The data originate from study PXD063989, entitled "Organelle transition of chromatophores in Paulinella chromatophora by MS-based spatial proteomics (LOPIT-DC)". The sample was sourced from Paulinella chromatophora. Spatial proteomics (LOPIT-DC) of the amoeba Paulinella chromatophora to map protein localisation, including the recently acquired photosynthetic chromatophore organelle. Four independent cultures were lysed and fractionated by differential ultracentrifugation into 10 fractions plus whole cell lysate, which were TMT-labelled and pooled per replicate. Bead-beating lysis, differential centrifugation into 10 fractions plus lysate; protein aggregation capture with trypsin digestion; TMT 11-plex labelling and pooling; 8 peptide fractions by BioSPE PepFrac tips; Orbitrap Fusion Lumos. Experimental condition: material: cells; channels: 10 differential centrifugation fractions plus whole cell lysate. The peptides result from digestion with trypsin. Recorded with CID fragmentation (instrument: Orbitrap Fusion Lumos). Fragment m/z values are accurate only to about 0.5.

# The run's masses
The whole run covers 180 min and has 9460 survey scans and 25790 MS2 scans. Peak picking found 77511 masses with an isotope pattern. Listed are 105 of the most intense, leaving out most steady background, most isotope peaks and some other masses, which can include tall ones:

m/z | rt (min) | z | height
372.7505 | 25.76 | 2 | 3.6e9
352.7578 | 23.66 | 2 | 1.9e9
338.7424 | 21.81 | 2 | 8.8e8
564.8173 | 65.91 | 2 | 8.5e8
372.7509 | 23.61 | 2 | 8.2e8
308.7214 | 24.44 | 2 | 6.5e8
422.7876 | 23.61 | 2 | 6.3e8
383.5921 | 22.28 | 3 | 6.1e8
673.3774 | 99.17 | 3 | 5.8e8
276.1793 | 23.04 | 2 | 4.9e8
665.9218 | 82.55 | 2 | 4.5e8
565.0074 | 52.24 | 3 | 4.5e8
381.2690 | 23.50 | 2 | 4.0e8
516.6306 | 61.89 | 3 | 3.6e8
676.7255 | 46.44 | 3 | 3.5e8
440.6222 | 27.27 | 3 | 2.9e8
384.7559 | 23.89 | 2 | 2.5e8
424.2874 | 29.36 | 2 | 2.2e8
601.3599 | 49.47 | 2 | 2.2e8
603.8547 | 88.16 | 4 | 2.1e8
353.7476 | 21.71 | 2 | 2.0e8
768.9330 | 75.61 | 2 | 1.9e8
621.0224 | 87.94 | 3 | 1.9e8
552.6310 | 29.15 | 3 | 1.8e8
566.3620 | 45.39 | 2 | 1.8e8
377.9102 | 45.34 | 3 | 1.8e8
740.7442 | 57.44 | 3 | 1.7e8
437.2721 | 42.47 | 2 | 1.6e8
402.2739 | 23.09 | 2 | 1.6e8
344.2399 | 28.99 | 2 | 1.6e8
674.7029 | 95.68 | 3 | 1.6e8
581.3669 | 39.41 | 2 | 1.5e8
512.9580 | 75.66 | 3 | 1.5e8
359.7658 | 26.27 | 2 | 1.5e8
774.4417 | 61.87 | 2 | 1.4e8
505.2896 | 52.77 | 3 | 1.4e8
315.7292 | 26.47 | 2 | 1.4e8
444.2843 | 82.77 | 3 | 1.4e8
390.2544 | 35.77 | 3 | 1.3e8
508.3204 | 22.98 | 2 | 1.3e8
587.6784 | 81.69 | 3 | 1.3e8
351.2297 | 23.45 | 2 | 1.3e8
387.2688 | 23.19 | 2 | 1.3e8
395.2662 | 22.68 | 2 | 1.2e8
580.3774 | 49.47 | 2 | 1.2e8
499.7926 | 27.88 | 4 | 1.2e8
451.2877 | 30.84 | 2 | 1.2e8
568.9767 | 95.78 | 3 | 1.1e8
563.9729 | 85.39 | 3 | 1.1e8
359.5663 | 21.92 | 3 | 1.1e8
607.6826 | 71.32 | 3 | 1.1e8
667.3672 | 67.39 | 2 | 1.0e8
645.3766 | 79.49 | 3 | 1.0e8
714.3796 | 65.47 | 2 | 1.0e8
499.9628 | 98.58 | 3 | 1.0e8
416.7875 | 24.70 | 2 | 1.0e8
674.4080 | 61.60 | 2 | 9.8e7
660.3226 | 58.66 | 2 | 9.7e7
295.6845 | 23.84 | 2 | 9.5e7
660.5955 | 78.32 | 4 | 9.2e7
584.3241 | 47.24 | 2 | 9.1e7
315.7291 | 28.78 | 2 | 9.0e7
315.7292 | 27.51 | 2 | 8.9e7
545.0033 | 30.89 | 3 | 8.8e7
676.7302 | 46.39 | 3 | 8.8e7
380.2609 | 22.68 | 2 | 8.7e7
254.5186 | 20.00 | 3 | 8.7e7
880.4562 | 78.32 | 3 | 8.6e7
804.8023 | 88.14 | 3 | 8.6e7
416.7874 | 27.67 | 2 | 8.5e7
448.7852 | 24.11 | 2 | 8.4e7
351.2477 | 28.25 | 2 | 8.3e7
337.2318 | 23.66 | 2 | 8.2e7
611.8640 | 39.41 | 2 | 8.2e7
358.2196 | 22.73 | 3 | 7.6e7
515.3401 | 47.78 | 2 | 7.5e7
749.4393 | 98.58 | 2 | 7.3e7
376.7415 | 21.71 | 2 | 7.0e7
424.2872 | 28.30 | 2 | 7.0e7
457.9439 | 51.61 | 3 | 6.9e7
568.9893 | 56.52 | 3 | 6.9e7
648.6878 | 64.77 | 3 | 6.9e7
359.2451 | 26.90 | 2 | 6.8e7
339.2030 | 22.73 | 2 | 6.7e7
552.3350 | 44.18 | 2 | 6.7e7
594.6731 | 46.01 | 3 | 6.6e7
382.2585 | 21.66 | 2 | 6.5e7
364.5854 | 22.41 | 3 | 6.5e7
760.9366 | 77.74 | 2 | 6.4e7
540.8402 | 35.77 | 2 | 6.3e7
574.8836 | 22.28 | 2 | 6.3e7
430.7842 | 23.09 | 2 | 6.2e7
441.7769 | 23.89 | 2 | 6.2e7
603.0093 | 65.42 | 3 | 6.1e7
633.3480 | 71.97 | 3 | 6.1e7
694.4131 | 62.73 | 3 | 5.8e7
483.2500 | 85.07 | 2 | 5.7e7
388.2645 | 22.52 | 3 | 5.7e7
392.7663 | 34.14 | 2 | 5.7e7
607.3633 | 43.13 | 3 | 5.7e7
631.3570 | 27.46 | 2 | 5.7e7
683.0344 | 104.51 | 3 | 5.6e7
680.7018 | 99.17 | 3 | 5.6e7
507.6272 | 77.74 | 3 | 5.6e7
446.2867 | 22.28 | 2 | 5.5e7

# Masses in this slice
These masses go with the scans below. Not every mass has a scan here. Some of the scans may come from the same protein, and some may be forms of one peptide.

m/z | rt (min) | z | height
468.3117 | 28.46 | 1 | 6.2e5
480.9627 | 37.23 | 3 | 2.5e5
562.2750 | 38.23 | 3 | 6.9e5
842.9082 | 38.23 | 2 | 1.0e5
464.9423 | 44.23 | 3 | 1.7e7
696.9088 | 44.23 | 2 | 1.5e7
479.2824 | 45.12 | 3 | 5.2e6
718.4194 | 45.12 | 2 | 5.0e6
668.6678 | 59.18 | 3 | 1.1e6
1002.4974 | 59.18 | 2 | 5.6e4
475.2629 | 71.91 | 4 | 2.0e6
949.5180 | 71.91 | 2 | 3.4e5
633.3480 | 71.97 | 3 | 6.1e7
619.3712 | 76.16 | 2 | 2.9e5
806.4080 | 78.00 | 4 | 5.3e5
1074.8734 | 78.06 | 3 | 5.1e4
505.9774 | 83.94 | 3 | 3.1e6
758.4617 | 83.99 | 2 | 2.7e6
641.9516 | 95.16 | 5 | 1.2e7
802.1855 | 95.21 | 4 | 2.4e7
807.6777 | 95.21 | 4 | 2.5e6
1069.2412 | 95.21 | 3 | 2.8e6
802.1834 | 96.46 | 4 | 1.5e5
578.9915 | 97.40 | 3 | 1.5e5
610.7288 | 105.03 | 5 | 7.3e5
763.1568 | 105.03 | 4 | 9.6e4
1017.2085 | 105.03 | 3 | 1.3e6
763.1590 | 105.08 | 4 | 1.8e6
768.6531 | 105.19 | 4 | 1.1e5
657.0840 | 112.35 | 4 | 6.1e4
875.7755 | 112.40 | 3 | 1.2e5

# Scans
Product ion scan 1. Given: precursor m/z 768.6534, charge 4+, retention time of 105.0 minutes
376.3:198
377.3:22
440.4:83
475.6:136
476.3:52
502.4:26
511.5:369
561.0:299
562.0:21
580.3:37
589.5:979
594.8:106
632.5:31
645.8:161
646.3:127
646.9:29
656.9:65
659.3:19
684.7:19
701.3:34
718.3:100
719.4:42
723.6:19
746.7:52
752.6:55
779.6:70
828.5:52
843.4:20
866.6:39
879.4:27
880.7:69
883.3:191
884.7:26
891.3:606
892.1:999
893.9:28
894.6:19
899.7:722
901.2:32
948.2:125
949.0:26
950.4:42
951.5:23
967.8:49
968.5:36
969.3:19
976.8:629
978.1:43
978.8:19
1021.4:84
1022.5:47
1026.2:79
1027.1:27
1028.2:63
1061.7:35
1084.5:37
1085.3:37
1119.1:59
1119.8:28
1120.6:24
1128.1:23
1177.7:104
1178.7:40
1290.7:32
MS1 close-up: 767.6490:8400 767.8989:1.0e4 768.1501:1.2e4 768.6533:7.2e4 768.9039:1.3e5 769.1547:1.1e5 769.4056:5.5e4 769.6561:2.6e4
Matched peaks:
* 589.5 = y3
* 976.8 = y16^2+
* 891.3 = y14^2+
* 511.5 = b9^2+
* 561.0 = b10^2+
* 376.3 = y1
* 475.6 = y2
* 646.3 = b12^2+
* 948.2 = y15^2+
* 1177.7 = b11 or b22^2+
* 718.3 = y4
* 1021.4 = b9
* 440.4 = b7^2+
* 1026.2 = y17^2+
* 1028.2 = b19^2+
* 1022.5 = b9 13C
* 719.4 = y4 13C
* 1061.7 = y18^2+
* 1290.7 = b12
* 879.4 = b7
* 1128.1 = b21^2+
* 377.3 = y1 13C
Best match: [TMT6plex]-GLTTGYGAAVGLPSADNEELSVENVK[TMT6plex] with a sodium ion in place of a proton (+21.982 Da); the site is not settled
Conf.: 40%

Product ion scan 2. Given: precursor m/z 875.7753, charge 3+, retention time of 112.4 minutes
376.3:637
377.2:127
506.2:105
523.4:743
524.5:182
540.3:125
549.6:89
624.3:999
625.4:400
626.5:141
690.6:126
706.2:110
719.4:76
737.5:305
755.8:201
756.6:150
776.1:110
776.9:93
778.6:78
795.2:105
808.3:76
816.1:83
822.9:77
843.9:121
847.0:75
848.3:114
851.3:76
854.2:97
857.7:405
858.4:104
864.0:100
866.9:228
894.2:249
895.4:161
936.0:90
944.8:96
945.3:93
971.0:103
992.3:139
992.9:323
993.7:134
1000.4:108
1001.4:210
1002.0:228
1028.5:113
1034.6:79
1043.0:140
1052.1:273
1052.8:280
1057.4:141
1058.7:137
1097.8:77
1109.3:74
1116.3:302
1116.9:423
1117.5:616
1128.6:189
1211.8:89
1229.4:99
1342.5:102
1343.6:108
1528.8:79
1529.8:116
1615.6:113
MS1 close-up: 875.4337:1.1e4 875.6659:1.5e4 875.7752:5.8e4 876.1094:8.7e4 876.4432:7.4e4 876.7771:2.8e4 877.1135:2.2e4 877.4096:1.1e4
Matched peaks:
* 624.3 = y3
* 523.4 = y2
* 376.3 = y1
* 1116.9 = b21-18^2+
* 857.7 = y14-18^2+
* 625.4 = y3 13C
* 737.5 = y4
* 1052.1 = b20^2+
* 894.2 = b8 or b17^2+
* 866.9 = y14^2+
* 1001.4 = b19^2+
* 1128.6 = y19-18^2+
* 524.5 = y2 13C
* 1057.4 = b9
* 1043.0 = b20-18^2+
* 377.2 = y1 13C
* 1615.6 = b15
* 776.1 = y13-18^2+
* 1343.6 = b12 13C
* 795.2 = b7
* 1342.5 = b12
* 1229.4 = b11
* 944.8 = b18^2+
* 936.0 = b18-18^2+
* 549.6 = y8^2+
* 1528.8 = b14
* 1097.8 = y8
* 808.3 = b15^2+
* 719.4 = y4-18
Best match: YTSSLDQVYGDLSVSGDTLTFK[TMT6plex]
Conf.: 99%

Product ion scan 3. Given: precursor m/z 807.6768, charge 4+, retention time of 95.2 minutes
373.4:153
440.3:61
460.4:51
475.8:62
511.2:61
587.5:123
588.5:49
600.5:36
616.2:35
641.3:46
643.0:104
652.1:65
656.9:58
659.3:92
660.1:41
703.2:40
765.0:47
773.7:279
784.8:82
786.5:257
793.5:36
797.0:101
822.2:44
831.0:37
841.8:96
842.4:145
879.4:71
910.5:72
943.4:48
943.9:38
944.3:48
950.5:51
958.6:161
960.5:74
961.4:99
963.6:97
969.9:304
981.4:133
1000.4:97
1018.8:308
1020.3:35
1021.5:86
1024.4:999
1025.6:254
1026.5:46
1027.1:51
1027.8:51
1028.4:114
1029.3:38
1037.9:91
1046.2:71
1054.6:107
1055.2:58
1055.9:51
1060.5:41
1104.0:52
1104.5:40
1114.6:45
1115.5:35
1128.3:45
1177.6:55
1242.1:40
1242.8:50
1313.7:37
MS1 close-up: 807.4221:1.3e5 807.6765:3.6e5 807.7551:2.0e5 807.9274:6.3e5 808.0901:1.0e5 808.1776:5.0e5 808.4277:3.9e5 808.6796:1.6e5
Matched peaks:
* 1018.8 = b19-18^2+ or b26^3+
* 969.9 = y15^2+
* 773.7 = b15^2+ or y11^2+
* 373.4 = y4^2+
* 981.4 = y26^3+
* 587.5 = y8^2+
* 1028.4 = b19^2+
* 1054.6 = y17^2+
* 963.6 = b18^2+
* 841.8 = b16^2+ or y12^2+
* 659.3 = b5
* 1021.5 = b9
* 879.4 = b7
* 1104.0 = y18^2+
* 950.5 = b8
* 660.1 = b5 13C
* 1242.1 = b23^2+
* 1313.7 = y23^2+
Best match: [TMT6plex]-GLTTGYGAAVGLPSADNEELSVENVK[TMT6plex]R with a sodium ion in place of a proton (+21.982 Da) (unlocalised)
Conf.: 90%

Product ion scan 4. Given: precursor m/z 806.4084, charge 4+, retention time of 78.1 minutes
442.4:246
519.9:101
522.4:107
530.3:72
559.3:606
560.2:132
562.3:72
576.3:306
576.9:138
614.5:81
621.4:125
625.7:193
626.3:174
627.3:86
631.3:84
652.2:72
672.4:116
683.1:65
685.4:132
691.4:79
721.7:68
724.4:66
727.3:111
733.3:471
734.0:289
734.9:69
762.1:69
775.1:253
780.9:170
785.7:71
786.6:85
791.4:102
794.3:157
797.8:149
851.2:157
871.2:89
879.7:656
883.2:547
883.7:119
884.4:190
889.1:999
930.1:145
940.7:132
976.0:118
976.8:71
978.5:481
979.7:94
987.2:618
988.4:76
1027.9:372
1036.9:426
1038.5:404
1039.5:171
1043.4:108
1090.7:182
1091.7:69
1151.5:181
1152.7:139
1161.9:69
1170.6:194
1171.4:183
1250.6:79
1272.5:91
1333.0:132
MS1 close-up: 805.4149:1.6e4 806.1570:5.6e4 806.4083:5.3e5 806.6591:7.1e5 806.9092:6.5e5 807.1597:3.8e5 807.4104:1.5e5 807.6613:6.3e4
Matched peaks:
* 879.7 = y14^2+
* 987.2 = y16^2+
* 559.3 = y5
* 733.3 = b11^2+
* 1036.9 = y17^2+
* 1038.5 = b7
* 576.3 = b8^2+
* 442.4 = y8^2+
* 1170.6 = b17^2+
* 1090.7 = b16^2+
* 1151.5 = b8
* 1039.5 = b7 13C
* 794.3 = b5
* 851.2 = y13^2+
* 930.1 = y15^2+
* 940.7 = b13^2+
* 560.2 = y5 13C
* 976.0 = b14^2+
* 672.4 = y6 or y12^2+
* 1043.4 = y9
* 522.4 = y9^2+
* 519.9 = b7^2+
* 1272.5 = y11
* 631.3 = b4
* 1250.6 = b9
* 691.4 = y17^3+
* 530.3 = b3
* 762.1 = b12^2+
Best match: [TMT6plex]-SNVTYEDIVNTGK[TMT6plex]ANDC[Carbamidomethyl]PNLPESAR
Conf.: 99%

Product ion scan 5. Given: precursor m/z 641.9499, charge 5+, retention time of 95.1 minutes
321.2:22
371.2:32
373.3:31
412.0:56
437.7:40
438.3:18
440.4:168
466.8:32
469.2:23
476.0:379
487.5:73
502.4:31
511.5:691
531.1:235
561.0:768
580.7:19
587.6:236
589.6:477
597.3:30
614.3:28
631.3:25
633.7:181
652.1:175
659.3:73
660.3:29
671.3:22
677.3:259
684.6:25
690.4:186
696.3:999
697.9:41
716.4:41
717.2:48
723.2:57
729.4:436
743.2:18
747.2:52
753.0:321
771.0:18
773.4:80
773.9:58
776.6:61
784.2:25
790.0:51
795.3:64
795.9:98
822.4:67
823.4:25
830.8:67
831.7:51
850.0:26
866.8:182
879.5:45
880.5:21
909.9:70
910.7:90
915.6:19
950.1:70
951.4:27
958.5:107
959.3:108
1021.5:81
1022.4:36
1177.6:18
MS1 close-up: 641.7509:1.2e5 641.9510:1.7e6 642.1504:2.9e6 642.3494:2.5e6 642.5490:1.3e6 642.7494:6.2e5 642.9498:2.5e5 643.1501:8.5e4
Against scan 3, this peptide measures about 21.96 Da lighter. Recurring here: that scan's b5, b7, b9 and y8^2+. Moved by the same mass, divided by the ion's charge: that scan's y15^2+ to 958.5.
Matched peaks:
* 696.3 = y17^3+
* 561.0 = b10^2+
* 511.5 = b9^2+
* 589.6 = b11^2+
* 729.4 = y18^3+ or b14-18^2+
* 476.0 = b8^2+
* 753.0 = y19^3+
* 677.3 = y16^3+
* 587.6 = y8^2+
* 531.1 = y7^2+
* 866.8 = y13^2+
* 633.7 = y15-18^3+ or y15-17^3+
* 652.1 = y9^2+
* 440.4 = b7^2+
* 958.5 = y15^2+
* 1021.5 = b9
* 773.4 = b15^2+ or y11^2+
* 659.3 = b5
* 909.9 = y14^2+
* 822.4 = b6
* 879.5 = b7
* 437.7 = y5^2+
* 1022.4 = b9 13C
* 660.3 = b5 13C
* 823.4 = b6 13C
* 880.5 = b7 13C
* 1177.6 = b11
Best match: [TMT6plex]-GLTTGYGAAVGLPSADNEELSVENVK[TMT6plex]R
Conf.: 99%

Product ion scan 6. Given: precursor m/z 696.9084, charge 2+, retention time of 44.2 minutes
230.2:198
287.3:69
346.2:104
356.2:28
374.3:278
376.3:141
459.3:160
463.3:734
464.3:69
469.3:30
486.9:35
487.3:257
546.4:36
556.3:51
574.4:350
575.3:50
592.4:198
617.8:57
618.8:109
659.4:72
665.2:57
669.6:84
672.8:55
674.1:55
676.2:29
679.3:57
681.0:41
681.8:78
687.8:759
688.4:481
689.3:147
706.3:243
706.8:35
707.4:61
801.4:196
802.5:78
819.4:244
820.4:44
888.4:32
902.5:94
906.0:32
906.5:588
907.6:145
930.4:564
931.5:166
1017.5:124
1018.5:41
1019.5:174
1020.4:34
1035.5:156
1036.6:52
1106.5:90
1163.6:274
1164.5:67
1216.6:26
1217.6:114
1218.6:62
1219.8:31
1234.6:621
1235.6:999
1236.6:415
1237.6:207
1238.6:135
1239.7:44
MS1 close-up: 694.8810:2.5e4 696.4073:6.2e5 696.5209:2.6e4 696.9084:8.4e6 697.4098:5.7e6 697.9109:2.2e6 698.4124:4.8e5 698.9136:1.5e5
Matched peaks:
* 687.8 = p-18^2+
* 463.3 = y2
* 906.5 = y6
* 930.4 = b7
* 574.4 = b4
* 374.3 = b2
* 487.3 = b3
* 819.4 = y5
* 706.3 = y4
* 592.4 = y3
* 801.4 = b6
* 1019.5 = y7
* 931.5 = b7 13C
* 459.3 = a3
* 907.6 = y6 13C
* 376.3 = y1
* 1017.5 = b8
* 346.2 = a2
* 1106.5 = y8
* 659.4 = a5
* 287.3 = b1
* 464.3 = y2 13C
* 556.3 = b4-18
* 820.4 = y5 13C
* 1018.5 = b8 13C
* 546.4 = a4
* 1020.4 = y7 13C
* 469.3 = b3-18
* 356.2 = b2-18
Best match: [TMT6plex]-GSISLNESK[TMT6plex]
Conf.: 99%

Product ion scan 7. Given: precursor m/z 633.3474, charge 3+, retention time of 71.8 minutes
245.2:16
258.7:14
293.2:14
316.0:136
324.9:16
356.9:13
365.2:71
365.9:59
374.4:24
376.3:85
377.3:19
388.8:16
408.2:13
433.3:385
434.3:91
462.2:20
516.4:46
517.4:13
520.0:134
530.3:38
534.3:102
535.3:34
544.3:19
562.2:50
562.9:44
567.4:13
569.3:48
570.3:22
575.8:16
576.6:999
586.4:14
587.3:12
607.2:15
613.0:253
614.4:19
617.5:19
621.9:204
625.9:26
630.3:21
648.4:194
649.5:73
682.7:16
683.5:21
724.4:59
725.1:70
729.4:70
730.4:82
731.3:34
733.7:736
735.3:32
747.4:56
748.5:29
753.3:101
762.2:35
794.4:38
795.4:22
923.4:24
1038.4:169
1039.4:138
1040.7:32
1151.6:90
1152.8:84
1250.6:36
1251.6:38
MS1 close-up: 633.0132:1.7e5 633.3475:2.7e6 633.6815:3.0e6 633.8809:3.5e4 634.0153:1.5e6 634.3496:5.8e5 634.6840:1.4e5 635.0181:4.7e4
Against scan 4, this peptide measures about 1324.58 Da lighter. Recurring here: that scan's b3, b5, b7, b7^2+, b8, b8^2+, b9 and b11^2+. Moved by the same mass, divided by the ion's charge: scan 4's y17^2+ to 374.4 (y5^2+ here).
Matched peaks:
* 576.6 = b8^2+
* 733.7 = b11^2+
* 433.3 = y2
* 648.4 = y4
* 1038.4 = b7
* 1039.4 = b7 13C
* 520.0 = b7^2+
* 534.3 = y3
* 753.3 = b12-18^2+ or b12-17^2+
* 434.3 = y2 13C
* 1151.6 = b8
* 376.3 = y1
* 730.4 = y5-17
* 649.5 = y4 13C
* 729.4 = y5-18
* 724.4 = b11-18^2+
* 747.4 = y5
* 516.4 = y3-18
* 530.3 = b3
* 794.4 = b5
* 1250.6 = b9
* 731.3 = y5-17 13C
* 535.3 = y3 13C
* 748.5 = y5 13C
* 923.4 = b6
* 374.4 = y5^2+
* 795.4 = b5 13C
* 630.3 = y4-18
* 377.3 = y1 13C
* 517.4 = y3-18 13C
Best match: [TMT6plex]-SNVTYEDIVNTGK[TMT6plex]
Conf.: 99%

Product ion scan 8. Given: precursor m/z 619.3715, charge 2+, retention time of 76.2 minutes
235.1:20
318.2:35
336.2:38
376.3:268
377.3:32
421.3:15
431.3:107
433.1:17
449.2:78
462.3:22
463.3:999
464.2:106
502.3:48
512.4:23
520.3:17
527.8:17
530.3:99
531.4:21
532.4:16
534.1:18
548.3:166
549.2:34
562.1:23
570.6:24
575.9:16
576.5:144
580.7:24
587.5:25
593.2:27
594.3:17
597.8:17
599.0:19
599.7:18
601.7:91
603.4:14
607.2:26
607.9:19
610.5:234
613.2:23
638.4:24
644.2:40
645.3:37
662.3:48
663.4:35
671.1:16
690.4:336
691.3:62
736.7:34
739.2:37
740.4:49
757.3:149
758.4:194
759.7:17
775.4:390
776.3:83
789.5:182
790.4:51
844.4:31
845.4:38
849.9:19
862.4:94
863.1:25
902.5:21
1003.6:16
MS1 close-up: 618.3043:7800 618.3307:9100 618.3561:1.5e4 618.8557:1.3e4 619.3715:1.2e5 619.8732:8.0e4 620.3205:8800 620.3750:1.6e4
Matched peaks:
* 463.3 = y2
* 775.4 = b7
* 690.4 = y4
* 376.3 = y1
* 610.5 = p-18^2+
* 758.4 = b7-17
* 789.5 = y5
* 548.3 = b5
* 757.3 = b7-18
* 576.5 = y3
* 431.3 = b4-18
* 464.2 = y2 13C
* 530.3 = b5-18
* 862.4 = b8
* 776.3 = b7 13C
* 449.2 = b4
* 691.3 = y4 13C
* 790.4 = y5 13C
* 502.3 = y7^2+
* 662.3 = b6
* 336.2 = b3
* 845.4 = b8-17
* 318.2 = b3-18
* 549.2 = b5 13C
* 377.3 = y1 13C
* 844.4 = b8-18
* 902.5 = y6
* 531.4 = b5-18 13C
* 235.1 = b2
Best match: SFTIVNISK[TMT6plex]
Conf.: 99%

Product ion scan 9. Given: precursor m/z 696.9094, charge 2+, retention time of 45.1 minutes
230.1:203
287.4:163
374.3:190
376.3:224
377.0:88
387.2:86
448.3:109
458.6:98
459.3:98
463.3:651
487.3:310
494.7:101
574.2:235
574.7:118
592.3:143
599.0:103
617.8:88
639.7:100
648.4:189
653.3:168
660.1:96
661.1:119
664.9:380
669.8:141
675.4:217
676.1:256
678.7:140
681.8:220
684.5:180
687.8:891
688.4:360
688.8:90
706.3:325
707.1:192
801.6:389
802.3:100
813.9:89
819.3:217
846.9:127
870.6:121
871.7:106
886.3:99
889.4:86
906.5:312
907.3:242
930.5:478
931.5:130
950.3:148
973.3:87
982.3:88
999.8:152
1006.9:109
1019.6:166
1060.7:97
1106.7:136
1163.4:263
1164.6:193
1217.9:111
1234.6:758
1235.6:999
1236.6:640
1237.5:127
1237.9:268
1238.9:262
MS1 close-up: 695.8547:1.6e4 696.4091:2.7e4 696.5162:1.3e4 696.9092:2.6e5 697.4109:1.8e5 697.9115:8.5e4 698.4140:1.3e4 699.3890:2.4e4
Same precursor as scan 6. The peaks in common include that scan's b7, y1, y2, y3, y4, y6, y7 and y8.
Matched peaks:
* 687.8 = p-18^2+
* 463.3 = y2
* 930.5 = b7
* 801.6 = b6
* 706.3 = y4
* 906.5 = y6
* 487.3 = b3
* 376.3 = y1
* 374.3 = b2
* 1019.6 = y7
* 592.3 = y3
* 1106.7 = y8
* 931.5 = b7 13C
* 459.3 = a3
Best match: [TMT6plex]-GSISLNESK[TMT6plex]
Conf.: 99%

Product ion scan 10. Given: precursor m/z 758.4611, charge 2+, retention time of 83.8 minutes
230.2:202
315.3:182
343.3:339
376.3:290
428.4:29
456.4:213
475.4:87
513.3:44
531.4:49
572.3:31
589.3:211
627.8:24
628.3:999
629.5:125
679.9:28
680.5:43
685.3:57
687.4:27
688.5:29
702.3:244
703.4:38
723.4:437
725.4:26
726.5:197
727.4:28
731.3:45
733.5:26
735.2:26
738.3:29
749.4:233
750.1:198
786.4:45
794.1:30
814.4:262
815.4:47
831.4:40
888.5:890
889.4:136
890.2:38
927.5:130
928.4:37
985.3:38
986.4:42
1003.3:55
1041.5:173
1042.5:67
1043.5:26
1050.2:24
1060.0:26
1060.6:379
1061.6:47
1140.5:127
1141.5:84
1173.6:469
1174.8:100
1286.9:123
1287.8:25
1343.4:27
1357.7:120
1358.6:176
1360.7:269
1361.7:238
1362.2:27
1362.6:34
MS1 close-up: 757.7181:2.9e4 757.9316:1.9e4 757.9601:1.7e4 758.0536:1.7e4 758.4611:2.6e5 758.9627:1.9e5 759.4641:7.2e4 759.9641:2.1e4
Matched peaks:
* 628.3 = b4
* 888.5 = y6
* 1173.6 = y9
* 1060.6 = y8
* 343.3 = b1
* 376.3 = y1
* 814.4 = b6
* 702.3 = y4
* 749.4 = p-18^2+
* 456.4 = b2
* 589.3 = y3
* 315.3 = a1
* 1041.5 = b8
* 889.4 = y6 13C
* 927.5 = b7
* 1140.5 = b9
* 629.5 = b4 13C
* 1174.8 = y9 13C
* 475.4 = y2
* 1141.5 = b9 13C
* 815.4 = b6 13C
* 1061.6 = y8 13C
* 786.4 = a6
* 513.3 = b3
* 986.4 = y7-17
* 831.4 = y5
* 703.4 = y4 13C
* 928.4 = b7 13C
* 572.3 = y3-17
* 428.4 = a2
Best match: [TMT6plex]-ILGDGEINVK[TMT6plex]
Conf.: 99%

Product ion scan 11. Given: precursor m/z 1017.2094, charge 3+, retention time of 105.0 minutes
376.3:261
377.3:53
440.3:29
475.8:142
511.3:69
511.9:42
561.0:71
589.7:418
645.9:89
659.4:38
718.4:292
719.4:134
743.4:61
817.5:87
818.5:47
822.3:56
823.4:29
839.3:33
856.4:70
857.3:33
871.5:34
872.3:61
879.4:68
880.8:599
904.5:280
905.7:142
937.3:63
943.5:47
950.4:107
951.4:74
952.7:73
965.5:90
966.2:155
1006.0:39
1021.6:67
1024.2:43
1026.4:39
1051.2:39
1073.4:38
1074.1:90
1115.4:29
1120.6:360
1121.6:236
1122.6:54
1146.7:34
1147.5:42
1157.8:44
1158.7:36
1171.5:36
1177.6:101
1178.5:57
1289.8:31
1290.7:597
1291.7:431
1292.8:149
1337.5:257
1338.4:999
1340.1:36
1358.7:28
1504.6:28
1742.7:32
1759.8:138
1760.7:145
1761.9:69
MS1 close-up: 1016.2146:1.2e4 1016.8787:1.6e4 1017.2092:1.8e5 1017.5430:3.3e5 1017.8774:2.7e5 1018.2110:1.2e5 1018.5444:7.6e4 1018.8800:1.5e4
Compared with scan 5, the neutral mass is about 156.11 Da lighter. Shared peaks include that scan's b5, b7, b8^2+, b9 and b11. Shifted by that mass, divided by the ion's charge: scan 5's y15^2+ to 880.8 (y14^2+ here).
Matched peaks:
* 880.8 = y14^2+
* 1290.7 = b12
* 1291.7 = b12 13C
* 589.7 = y3 or b11^2+
* 1120.6 = b10
* 718.4 = y4
* 904.5 = y6
* 376.3 = y1
* 1337.5 = b25^2+
* 1121.6 = b10 13C
* 1760.7 = y14 13C
* 475.8 = b8^2+
* 1759.8 = y14
* 719.4 = y4 13C
* 950.4 = b8
* 1177.6 = b11
* 965.5 = y16^2+
* 645.9 = b12^2+
* 817.5 = y5
* 951.4 = b8 13C
* 952.7 = b18^2+
* 879.4 = b7
* 1021.6 = b9
* 937.3 = y15^2+
* 1178.5 = b11 13C
* 377.3 = y1 13C
* 943.5 = b18-18^2+
* 818.5 = y5 13C
* 1006.0 = y17-18^2+
* 659.4 = b5
* 871.5 = y14-18^2+
* 1146.7 = y8
* 1504.6 = y11
Best match: [TMT6plex]-GLTTGYGAAVGLPSADNEELSVENVK[TMT6plex]
Conf.: 99%

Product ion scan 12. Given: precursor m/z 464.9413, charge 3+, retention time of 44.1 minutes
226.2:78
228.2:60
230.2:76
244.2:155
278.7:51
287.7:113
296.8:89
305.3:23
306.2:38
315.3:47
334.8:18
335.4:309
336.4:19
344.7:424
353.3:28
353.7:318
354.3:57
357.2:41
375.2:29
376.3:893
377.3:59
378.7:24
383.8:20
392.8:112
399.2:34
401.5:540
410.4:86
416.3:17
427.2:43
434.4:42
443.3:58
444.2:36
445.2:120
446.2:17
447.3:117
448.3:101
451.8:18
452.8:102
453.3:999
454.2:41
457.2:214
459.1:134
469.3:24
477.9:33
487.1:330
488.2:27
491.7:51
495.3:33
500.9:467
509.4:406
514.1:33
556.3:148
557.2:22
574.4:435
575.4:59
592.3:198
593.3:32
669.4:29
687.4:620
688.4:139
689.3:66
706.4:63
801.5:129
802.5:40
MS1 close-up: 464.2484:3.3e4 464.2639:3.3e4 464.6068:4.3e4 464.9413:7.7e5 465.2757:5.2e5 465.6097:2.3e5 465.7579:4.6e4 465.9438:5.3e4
Same neutral mass as scan 6, in a different charge state and at about the same time. Recurring here: scan 6's b4, b6, y1, y3 and y4.
Matched peaks:
* 376.3 = y1
* 687.4 = b5
* 401.5 = b6^2+
* 574.4 = b4
* 509.4 = b8^2+
* 353.7 = y4^2+
* 335.4 = b5-18^2+
* 592.3 = y3
* 244.2 = b3^2+
* 556.3 = b4-18
* 688.4 = b5 13C
* 459.1 = p-18^3+
* 801.5 = b6
* 287.7 = b4^2+
* 296.8 = y3^2+
* 410.4 = y5^2+
* 706.4 = y4
* 575.4 = b4 13C
* 377.3 = y1 13C
* 593.3 = y3 13C
* 669.4 = b5-18
* 469.3 = b3-18
* 557.2 = b4-18 13C
Best match: [TMT6plex]-GSISLNESK[TMT6plex]
Conf.: 99%

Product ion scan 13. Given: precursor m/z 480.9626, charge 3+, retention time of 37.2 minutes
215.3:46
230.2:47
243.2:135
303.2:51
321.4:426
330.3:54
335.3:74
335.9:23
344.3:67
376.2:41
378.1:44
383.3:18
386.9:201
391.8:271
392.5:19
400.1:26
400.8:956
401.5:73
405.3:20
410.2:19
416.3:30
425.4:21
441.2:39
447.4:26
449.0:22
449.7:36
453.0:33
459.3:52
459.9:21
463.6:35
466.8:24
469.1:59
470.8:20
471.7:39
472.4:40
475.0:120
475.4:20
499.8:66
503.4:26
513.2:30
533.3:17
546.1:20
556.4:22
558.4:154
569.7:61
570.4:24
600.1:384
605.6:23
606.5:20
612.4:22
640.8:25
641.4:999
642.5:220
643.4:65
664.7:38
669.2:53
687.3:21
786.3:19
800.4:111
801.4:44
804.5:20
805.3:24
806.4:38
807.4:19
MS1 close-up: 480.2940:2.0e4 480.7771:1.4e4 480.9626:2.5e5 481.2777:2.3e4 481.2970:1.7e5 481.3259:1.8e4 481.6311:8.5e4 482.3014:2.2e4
Matched peaks:
* 641.4 = y6
* 400.8 = b5^2+
* 321.4 = y6^2+
* 600.1 = y9^2+
* 391.8 = b5-18^2+
* 642.5 = y6 13C
* 243.2 = b2
* 475.0 = p-18^3+
* 800.4 = b5
* 330.3 = b3
* 303.2 = y3
* 801.4 = b5 13C
* 416.3 = y4
* 556.4 = y8^2+
Best match: LESLK[TMT6plex]PQIGAR
Conf.: 99%

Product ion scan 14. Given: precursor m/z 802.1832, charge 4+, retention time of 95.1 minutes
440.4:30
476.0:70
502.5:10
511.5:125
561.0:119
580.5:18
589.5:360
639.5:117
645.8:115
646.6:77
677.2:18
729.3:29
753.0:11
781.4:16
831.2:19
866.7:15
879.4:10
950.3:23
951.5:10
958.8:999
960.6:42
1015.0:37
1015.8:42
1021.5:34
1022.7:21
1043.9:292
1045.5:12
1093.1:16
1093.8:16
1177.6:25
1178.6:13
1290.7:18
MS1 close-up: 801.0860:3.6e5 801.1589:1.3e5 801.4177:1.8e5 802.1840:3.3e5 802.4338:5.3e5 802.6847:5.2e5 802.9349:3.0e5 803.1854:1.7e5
Same neutral mass as scan 5, in a different charge state and at about the same time. Shared peaks include that scan's b7^2+, b8^2+, b9, b9^2+, b10^2+, b11, b11^2+ and y15^2+.
Matched peaks:
* 958.8 = y15^2+
* 589.5 = b11^2+
* 1043.9 = y17^2+
* 511.5 = b9^2+
* 561.0 = b10^2+
* 639.5 = y15^3+
* 645.8 = b12^2+
* 476.0 = b8^2+
* 1015.0 = y16^2+
* 1021.5 = b9
* 440.4 = b7^2+
* 1177.6 = b11
* 950.3 = b8
* 1178.6 = b11 13C
* 951.5 = b8 13C
Best match: [TMT6plex]-GLTTGYGAAVGLPSADNEELSVENVK[TMT6plex]R
Conf.: 90%

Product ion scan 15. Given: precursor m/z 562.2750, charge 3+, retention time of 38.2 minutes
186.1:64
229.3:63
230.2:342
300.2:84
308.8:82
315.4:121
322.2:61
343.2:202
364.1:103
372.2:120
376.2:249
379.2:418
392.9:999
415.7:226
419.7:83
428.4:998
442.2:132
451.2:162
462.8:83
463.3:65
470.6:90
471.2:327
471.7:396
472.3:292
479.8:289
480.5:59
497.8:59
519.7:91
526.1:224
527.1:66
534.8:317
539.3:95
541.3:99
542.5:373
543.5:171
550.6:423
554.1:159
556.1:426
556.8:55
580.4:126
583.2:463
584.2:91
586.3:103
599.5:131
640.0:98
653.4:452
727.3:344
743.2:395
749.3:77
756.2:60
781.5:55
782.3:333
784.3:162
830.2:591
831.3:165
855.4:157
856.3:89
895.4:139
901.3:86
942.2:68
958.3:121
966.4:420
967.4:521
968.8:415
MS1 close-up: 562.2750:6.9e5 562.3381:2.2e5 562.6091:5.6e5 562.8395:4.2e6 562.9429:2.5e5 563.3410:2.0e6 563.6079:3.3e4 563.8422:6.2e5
Matched peaks:
* 392.9 = b7^2+
* 428.4 = b8^2+
* 830.2 = y7
* 583.2 = y5
* 556.1 = p-18^3+
* 379.2 = y3
* 471.7 = b9^2+
* 743.2 = y6
* 727.3 = b6
* 471.2 = b3
* 479.8 = y9^2+
* 415.7 = y7^2+
* 526.1 = y4
* 831.3 = y7 13C
* 784.3 = b7
* 451.2 = y8^2+
* 855.4 = b8
* 580.4 = b11^2+
* 958.3 = y9
* 372.2 = a2 or y6^2+
* 584.2 = y5 13C
* 856.3 = b8 13C
* 901.3 = y8
* 462.8 = b9-18^2+
* 942.2 = b9
* 527.1 = y4 13C
* 322.2 = y2
Best match: [TMT6plex]-GIAAGQGASC[Carbamidomethyl]GFGM[Oxidation]R
Conf.: 99%

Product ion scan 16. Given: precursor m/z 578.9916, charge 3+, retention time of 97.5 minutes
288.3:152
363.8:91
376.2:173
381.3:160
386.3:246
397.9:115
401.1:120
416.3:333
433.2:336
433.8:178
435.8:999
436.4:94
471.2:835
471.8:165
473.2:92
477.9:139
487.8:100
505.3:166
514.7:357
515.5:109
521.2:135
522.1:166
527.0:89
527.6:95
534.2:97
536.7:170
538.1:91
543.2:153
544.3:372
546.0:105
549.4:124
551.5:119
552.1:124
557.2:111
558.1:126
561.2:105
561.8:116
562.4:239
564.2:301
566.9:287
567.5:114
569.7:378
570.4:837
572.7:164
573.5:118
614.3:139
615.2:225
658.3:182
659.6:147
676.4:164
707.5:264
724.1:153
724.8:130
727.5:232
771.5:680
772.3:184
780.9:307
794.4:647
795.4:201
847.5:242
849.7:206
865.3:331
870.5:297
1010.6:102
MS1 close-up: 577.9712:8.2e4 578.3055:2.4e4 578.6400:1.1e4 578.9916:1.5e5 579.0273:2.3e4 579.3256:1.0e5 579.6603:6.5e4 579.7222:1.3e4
Matched peaks:
* 435.8 = b6^2+
* 471.2 = b7^2+
* 771.5 = b5
* 794.4 = y6
* 544.3 = y4
* 514.7 = b8^2+
* 433.2 = y7^2+
* 416.3 = y3
* 780.9 = b12^2+
* 870.5 = b6
* 707.5 = y5
* 795.4 = y6 13C
* 772.3 = b5 13C
* 658.3 = b4
* 288.3 = y2
* 397.9 = y6^2+
* 1010.6 = b8-18
Best match: [TMT6plex]-ELGELVASYQQLR
Conf.: 99%

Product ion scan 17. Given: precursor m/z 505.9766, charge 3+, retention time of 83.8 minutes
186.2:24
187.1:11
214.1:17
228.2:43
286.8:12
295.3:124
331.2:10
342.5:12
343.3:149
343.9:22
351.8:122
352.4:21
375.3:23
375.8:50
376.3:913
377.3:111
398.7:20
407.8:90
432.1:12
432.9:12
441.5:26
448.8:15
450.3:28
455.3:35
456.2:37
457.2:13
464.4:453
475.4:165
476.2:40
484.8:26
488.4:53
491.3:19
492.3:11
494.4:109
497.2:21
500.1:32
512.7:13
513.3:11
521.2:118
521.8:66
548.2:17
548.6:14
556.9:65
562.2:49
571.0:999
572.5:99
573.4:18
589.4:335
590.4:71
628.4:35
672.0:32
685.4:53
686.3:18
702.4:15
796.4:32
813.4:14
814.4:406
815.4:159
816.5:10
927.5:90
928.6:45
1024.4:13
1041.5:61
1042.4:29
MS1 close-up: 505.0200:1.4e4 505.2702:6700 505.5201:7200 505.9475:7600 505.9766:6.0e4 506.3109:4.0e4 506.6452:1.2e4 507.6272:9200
The same neutral mass as scan 10, in a different charge state and at about the same time. Shared peaks include scan 10's b2, b4, b6, b7, b8, y1, y2 and y3.
Matched peaks:
* 571.0 = b9^2+
* 376.3 = y1
* 464.4 = b7^2+
* 814.4 = b6
* 589.4 = y3
* 475.4 = y2
* 815.4 = b6 13C
* 343.3 = b1 or b5^2+
* 295.3 = y3^2+
* 351.8 = y4^2+
* 521.2 = b8^2+
* 377.3 = y1 13C
* 927.5 = b7
* 590.4 = y3 13C
* 1041.5 = b8
* 685.4 = b5
* 928.6 = b7 13C
* 476.2 = y2 13C
* 456.2 = b2
* 628.4 = b4
* 455.3 = b7-18^2+
* 796.4 = b6-18
* 1042.4 = b8 13C
* 686.3 = b5 13C
* 457.2 = b2 13C
Best match: [TMT6plex]-ILGDGEINVK[TMT6plex]
Conf.: 99%

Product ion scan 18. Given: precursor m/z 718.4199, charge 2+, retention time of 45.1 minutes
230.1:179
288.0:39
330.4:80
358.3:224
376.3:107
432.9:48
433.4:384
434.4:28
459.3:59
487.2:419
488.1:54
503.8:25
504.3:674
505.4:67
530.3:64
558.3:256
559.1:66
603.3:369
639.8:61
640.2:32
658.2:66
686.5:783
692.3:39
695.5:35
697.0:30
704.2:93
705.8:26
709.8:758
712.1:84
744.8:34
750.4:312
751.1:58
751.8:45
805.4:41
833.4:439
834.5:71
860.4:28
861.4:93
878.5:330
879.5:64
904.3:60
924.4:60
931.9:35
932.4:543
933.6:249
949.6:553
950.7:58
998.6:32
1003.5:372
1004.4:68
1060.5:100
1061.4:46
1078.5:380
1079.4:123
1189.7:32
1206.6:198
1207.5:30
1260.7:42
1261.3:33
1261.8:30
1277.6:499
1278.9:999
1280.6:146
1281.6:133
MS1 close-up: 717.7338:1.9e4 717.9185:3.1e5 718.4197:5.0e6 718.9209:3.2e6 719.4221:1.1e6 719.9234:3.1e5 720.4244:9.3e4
Matched peaks:
* 709.8 = p-18^2+
* 504.3 = y3
* 949.6 = y7
* 932.4 = b6
* 833.4 = b5
* 487.2 = b2
* 433.4 = y2
* 1078.5 = y8
* 1003.5 = b7
* 603.3 = y4
* 878.5 = y6
* 750.4 = y5
* 558.3 = b3
* 933.6 = b6 13C
* 358.3 = b1
* 1079.4 = y8 13C
* 376.3 = y1
* 1060.5 = b8
* 861.4 = y6-17
* 330.4 = a1
* 834.5 = b5 13C
* 1004.4 = b7 13C
* 505.4 = y3 13C
* 559.1 = b3 13C
* 879.5 = y6 13C
* 530.3 = a3
* 459.3 = a2
* 950.7 = y7 13C
* 488.1 = b2 13C
* 1061.4 = b8 13C
* 805.4 = a5
* 434.4 = y2 13C
* 860.4 = y6-18
Best match: [TMT6plex]-QEAQFVAGK[TMT6plex]
Conf.: 99%

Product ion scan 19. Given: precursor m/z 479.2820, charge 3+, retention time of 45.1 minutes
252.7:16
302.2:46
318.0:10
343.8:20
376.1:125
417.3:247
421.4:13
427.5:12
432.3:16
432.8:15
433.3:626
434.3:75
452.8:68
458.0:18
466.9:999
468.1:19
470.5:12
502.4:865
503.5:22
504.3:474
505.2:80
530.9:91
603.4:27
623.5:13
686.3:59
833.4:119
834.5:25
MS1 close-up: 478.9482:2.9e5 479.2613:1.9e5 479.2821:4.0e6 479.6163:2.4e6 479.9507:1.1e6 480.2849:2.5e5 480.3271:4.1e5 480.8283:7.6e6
The same neutral mass as scan 18, in a different charge state and at about the same time. The peaks in common include scan 18's b5, y2, y3 and y4.
Matched peaks:
* 466.9 = b6^2+
* 502.4 = b7^2+
* 433.3 = y2
* 504.3 = y3
* 417.3 = b5^2+
* 376.1 = y5^2+ or y1
* 833.4 = b5
* 530.9 = b8^2+ or y8-18^2+
* 505.2 = y3 13C
* 434.3 = y2 13C
* 686.3 = b4
* 302.2 = y4^2+
* 603.4 = y4
* 834.5 = b5 13C
Best match: [TMT6plex]-QEAQFVAGK[TMT6plex]
Conf.: 99%

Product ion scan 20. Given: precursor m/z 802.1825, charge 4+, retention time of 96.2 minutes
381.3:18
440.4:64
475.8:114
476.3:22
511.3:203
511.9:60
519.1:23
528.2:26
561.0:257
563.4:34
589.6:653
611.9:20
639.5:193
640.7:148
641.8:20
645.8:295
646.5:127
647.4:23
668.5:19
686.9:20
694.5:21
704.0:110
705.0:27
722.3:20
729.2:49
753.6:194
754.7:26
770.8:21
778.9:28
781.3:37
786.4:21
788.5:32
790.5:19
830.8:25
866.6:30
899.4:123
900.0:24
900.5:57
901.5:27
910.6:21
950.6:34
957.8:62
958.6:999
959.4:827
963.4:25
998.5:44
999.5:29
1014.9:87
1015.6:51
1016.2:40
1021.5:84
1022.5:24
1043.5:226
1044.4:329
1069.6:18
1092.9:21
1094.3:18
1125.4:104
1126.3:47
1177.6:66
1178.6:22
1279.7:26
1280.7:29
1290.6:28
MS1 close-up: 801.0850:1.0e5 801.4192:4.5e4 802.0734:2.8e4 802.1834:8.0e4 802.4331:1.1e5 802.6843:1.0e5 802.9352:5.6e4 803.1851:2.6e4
The same precursor as scan 14. Shared peaks include scan 14's b9^2+, b10^2+, b11, b11^2+, b12^2+, y15^2+, y15^3+ and y16^2+.
Matched peaks:
* 958.6 = y15^2+
* 589.6 = b11^2+
* 645.8 = b12^2+
* 561.0 = b10^2+
* 1043.5 = y17^2+ or y7-17
* 511.3 = b9^2+
* 639.5 = y15^3+
* 475.8 = b8^2+
* 1014.9 = y16^2+
* 1021.5 = b9
* 1177.6 = b11
* 950.6 = b8
* 866.6 = y13^2+
* 1290.6 = b12
* 1022.5 = b9 13C
* 1178.6 = b11 13C
* 694.5 = b13^2+
Best match: [TMT6plex]-GLTTGYGAAVGLPSADNEELSVENVK[TMT6plex]R
Conf.: 90%

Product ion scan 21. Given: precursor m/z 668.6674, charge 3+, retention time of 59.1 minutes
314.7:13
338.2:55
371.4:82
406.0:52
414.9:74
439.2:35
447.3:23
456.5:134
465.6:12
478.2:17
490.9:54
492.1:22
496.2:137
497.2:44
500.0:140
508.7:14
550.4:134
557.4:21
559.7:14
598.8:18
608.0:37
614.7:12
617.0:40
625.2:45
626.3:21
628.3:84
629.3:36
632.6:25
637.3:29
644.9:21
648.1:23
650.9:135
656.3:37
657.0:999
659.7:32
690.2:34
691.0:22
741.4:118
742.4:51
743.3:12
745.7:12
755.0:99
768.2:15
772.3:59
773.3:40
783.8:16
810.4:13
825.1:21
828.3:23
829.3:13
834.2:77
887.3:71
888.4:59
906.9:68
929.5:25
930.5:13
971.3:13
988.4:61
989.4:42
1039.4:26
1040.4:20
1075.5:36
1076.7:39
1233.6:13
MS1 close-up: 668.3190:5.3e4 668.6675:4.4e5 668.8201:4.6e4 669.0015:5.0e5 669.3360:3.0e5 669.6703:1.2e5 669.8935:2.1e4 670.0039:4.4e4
Matched peaks:
* 500.0 = b9-18^2+
* 496.2 = y4
* 456.5 = b8-18^2+
* 550.4 = b10-18^2+
* 741.4 = b6
* 755.0 = b13^2+
* 628.3 = b5
* 371.4 = b6^2+
* 887.3 = y7
* 988.4 = y8
* 772.3 = y6
* 338.2 = y2
* 742.4 = b6 13C
* 625.2 = y5
* 497.2 = y4 13C
* 989.4 = y8 13C
* 617.0 = b11^2+
* 629.3 = b5 13C
* 1075.5 = y9
* 439.2 = y3
* 929.5 = b8
* 828.3 = b7
* 557.4 = b4
* 626.3 = y5 13C
* 829.3 = b7 13C
* 930.5 = b8 13C
Best match: [TMT6plex]-AQGAAISTSTDFEGTYR
Conf.: 99%

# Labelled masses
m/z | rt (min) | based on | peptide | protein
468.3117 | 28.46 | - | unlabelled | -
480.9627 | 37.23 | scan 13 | LESLK[TMT6plex]PQIGAR | rpl15
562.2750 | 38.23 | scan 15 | [TMT6plex]-GIAAGQGASC[Carbamidomethyl]GFGM[Oxidation]R | rpl15
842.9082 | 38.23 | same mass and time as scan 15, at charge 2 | [TMT6plex]-GIAAGQGASC[Carbamidomethyl]GFGM[Oxidation]R | rpl15
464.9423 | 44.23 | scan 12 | [TMT6plex]-GSISLNESK[TMT6plex] | psbO
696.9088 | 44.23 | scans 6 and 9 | [TMT6plex]-GSISLNESK[TMT6plex] | psbO
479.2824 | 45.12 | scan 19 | [TMT6plex]-QEAQFVAGK[TMT6plex] | psbO
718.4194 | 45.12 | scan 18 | [TMT6plex]-QEAQFVAGK[TMT6plex] | psbO
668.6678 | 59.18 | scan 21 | [TMT6plex]-AQGAAISTSTDFEGTYR | psbO
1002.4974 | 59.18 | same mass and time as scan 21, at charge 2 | [TMT6plex]-AQGAAISTSTDFEGTYR | psbO
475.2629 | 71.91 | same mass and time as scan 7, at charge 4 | [TMT6plex]-SNVTYEDIVNTGK[TMT6plex] | psbO
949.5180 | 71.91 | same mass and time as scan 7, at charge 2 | [TMT6plex]-SNVTYEDIVNTGK[TMT6plex] | psbO
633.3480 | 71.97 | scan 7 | [TMT6plex]-SNVTYEDIVNTGK[TMT6plex] | psbO
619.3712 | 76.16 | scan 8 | SFTIVNISK[TMT6plex] | rpl15
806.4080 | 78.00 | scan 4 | [TMT6plex]-SNVTYEDIVNTGK[TMT6plex]ANDC[Carbamidomethyl]PNLPESAR | psbO
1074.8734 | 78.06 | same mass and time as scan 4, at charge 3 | [TMT6plex]-SNVTYEDIVNTGK[TMT6plex]ANDC[Carbamidomethyl]PNLPESAR | psbO
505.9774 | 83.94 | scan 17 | [TMT6plex]-ILGDGEINVK[TMT6plex] | rpl15
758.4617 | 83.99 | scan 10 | [TMT6plex]-ILGDGEINVK[TMT6plex] | rpl15
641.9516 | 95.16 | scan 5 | [TMT6plex]-GLTTGYGAAVGLPSADNEELSVENVK[TMT6plex]R | psbO
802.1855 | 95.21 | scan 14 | [TMT6plex]-GLTTGYGAAVGLPSADNEELSVENVK[TMT6plex]R | psbO
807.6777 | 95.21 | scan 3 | [TMT6plex]-GLTTGYGAAVGLPSADNEELSVENVK[TMT6plex]R, carrying a sodium ion in place of a proton (+21.982 Da) at an undetermined site | psbO
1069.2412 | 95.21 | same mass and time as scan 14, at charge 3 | [TMT6plex]-GLTTGYGAAVGLPSADNEELSVENVK[TMT6plex]R | psbO
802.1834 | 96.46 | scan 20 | [TMT6plex]-GLTTGYGAAVGLPSADNEELSVENVK[TMT6plex]R | psbO
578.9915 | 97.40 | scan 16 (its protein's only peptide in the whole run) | [TMT6plex]-ELGELVASYQQLR | chlH (rests on one peptide)
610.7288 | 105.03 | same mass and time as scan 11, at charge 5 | [TMT6plex]-GLTTGYGAAVGLPSADNEELSVENVK[TMT6plex] | psbO
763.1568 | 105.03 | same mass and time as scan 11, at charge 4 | [TMT6plex]-GLTTGYGAAVGLPSADNEELSVENVK[TMT6plex] | psbO
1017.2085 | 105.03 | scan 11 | [TMT6plex]-GLTTGYGAAVGLPSADNEELSVENVK[TMT6plex] | psbO
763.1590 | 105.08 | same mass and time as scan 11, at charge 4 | [TMT6plex]-GLTTGYGAAVGLPSADNEELSVENVK[TMT6plex] | psbO
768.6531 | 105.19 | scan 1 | [TMT6plex]-GLTTGYGAAVGLPSADNEELSVENVK[TMT6plex] with a sodium ion in place of a proton (+21.982 Da) (unlocalised) (only a guess) | psbO, if the peptide is right
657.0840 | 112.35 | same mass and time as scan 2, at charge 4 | YTSSLDQVYGDLSVSGDTLTFK[TMT6plex] | psbO
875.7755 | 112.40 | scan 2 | YTSSLDQVYGDLSVSGDTLTFK[TMT6plex] | psbO

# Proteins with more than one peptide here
- Scans 2, 3, 4, 5, 6, 7, 9, 11, 12, 14, 18, 19, 20 and 21: 8 peptides of Photosystem II manganese-stabilizing protein (psbO, A1XYU1, Paulinella chromatophora). These scans cover residues 36-69, 94-102, 107-128, 161-177 and 193-219 of its 276 residues. Scan 1 may belong here too.
- Scans 8, 10, 13, 15 and 17: 4 peptides of 50S ribosomal protein L15 (rpl15, B1X4Z1, Paulinella chromatophora). These scans cover residues 5-15, 24-38, 76-84 and 114-123 of its 150 residues.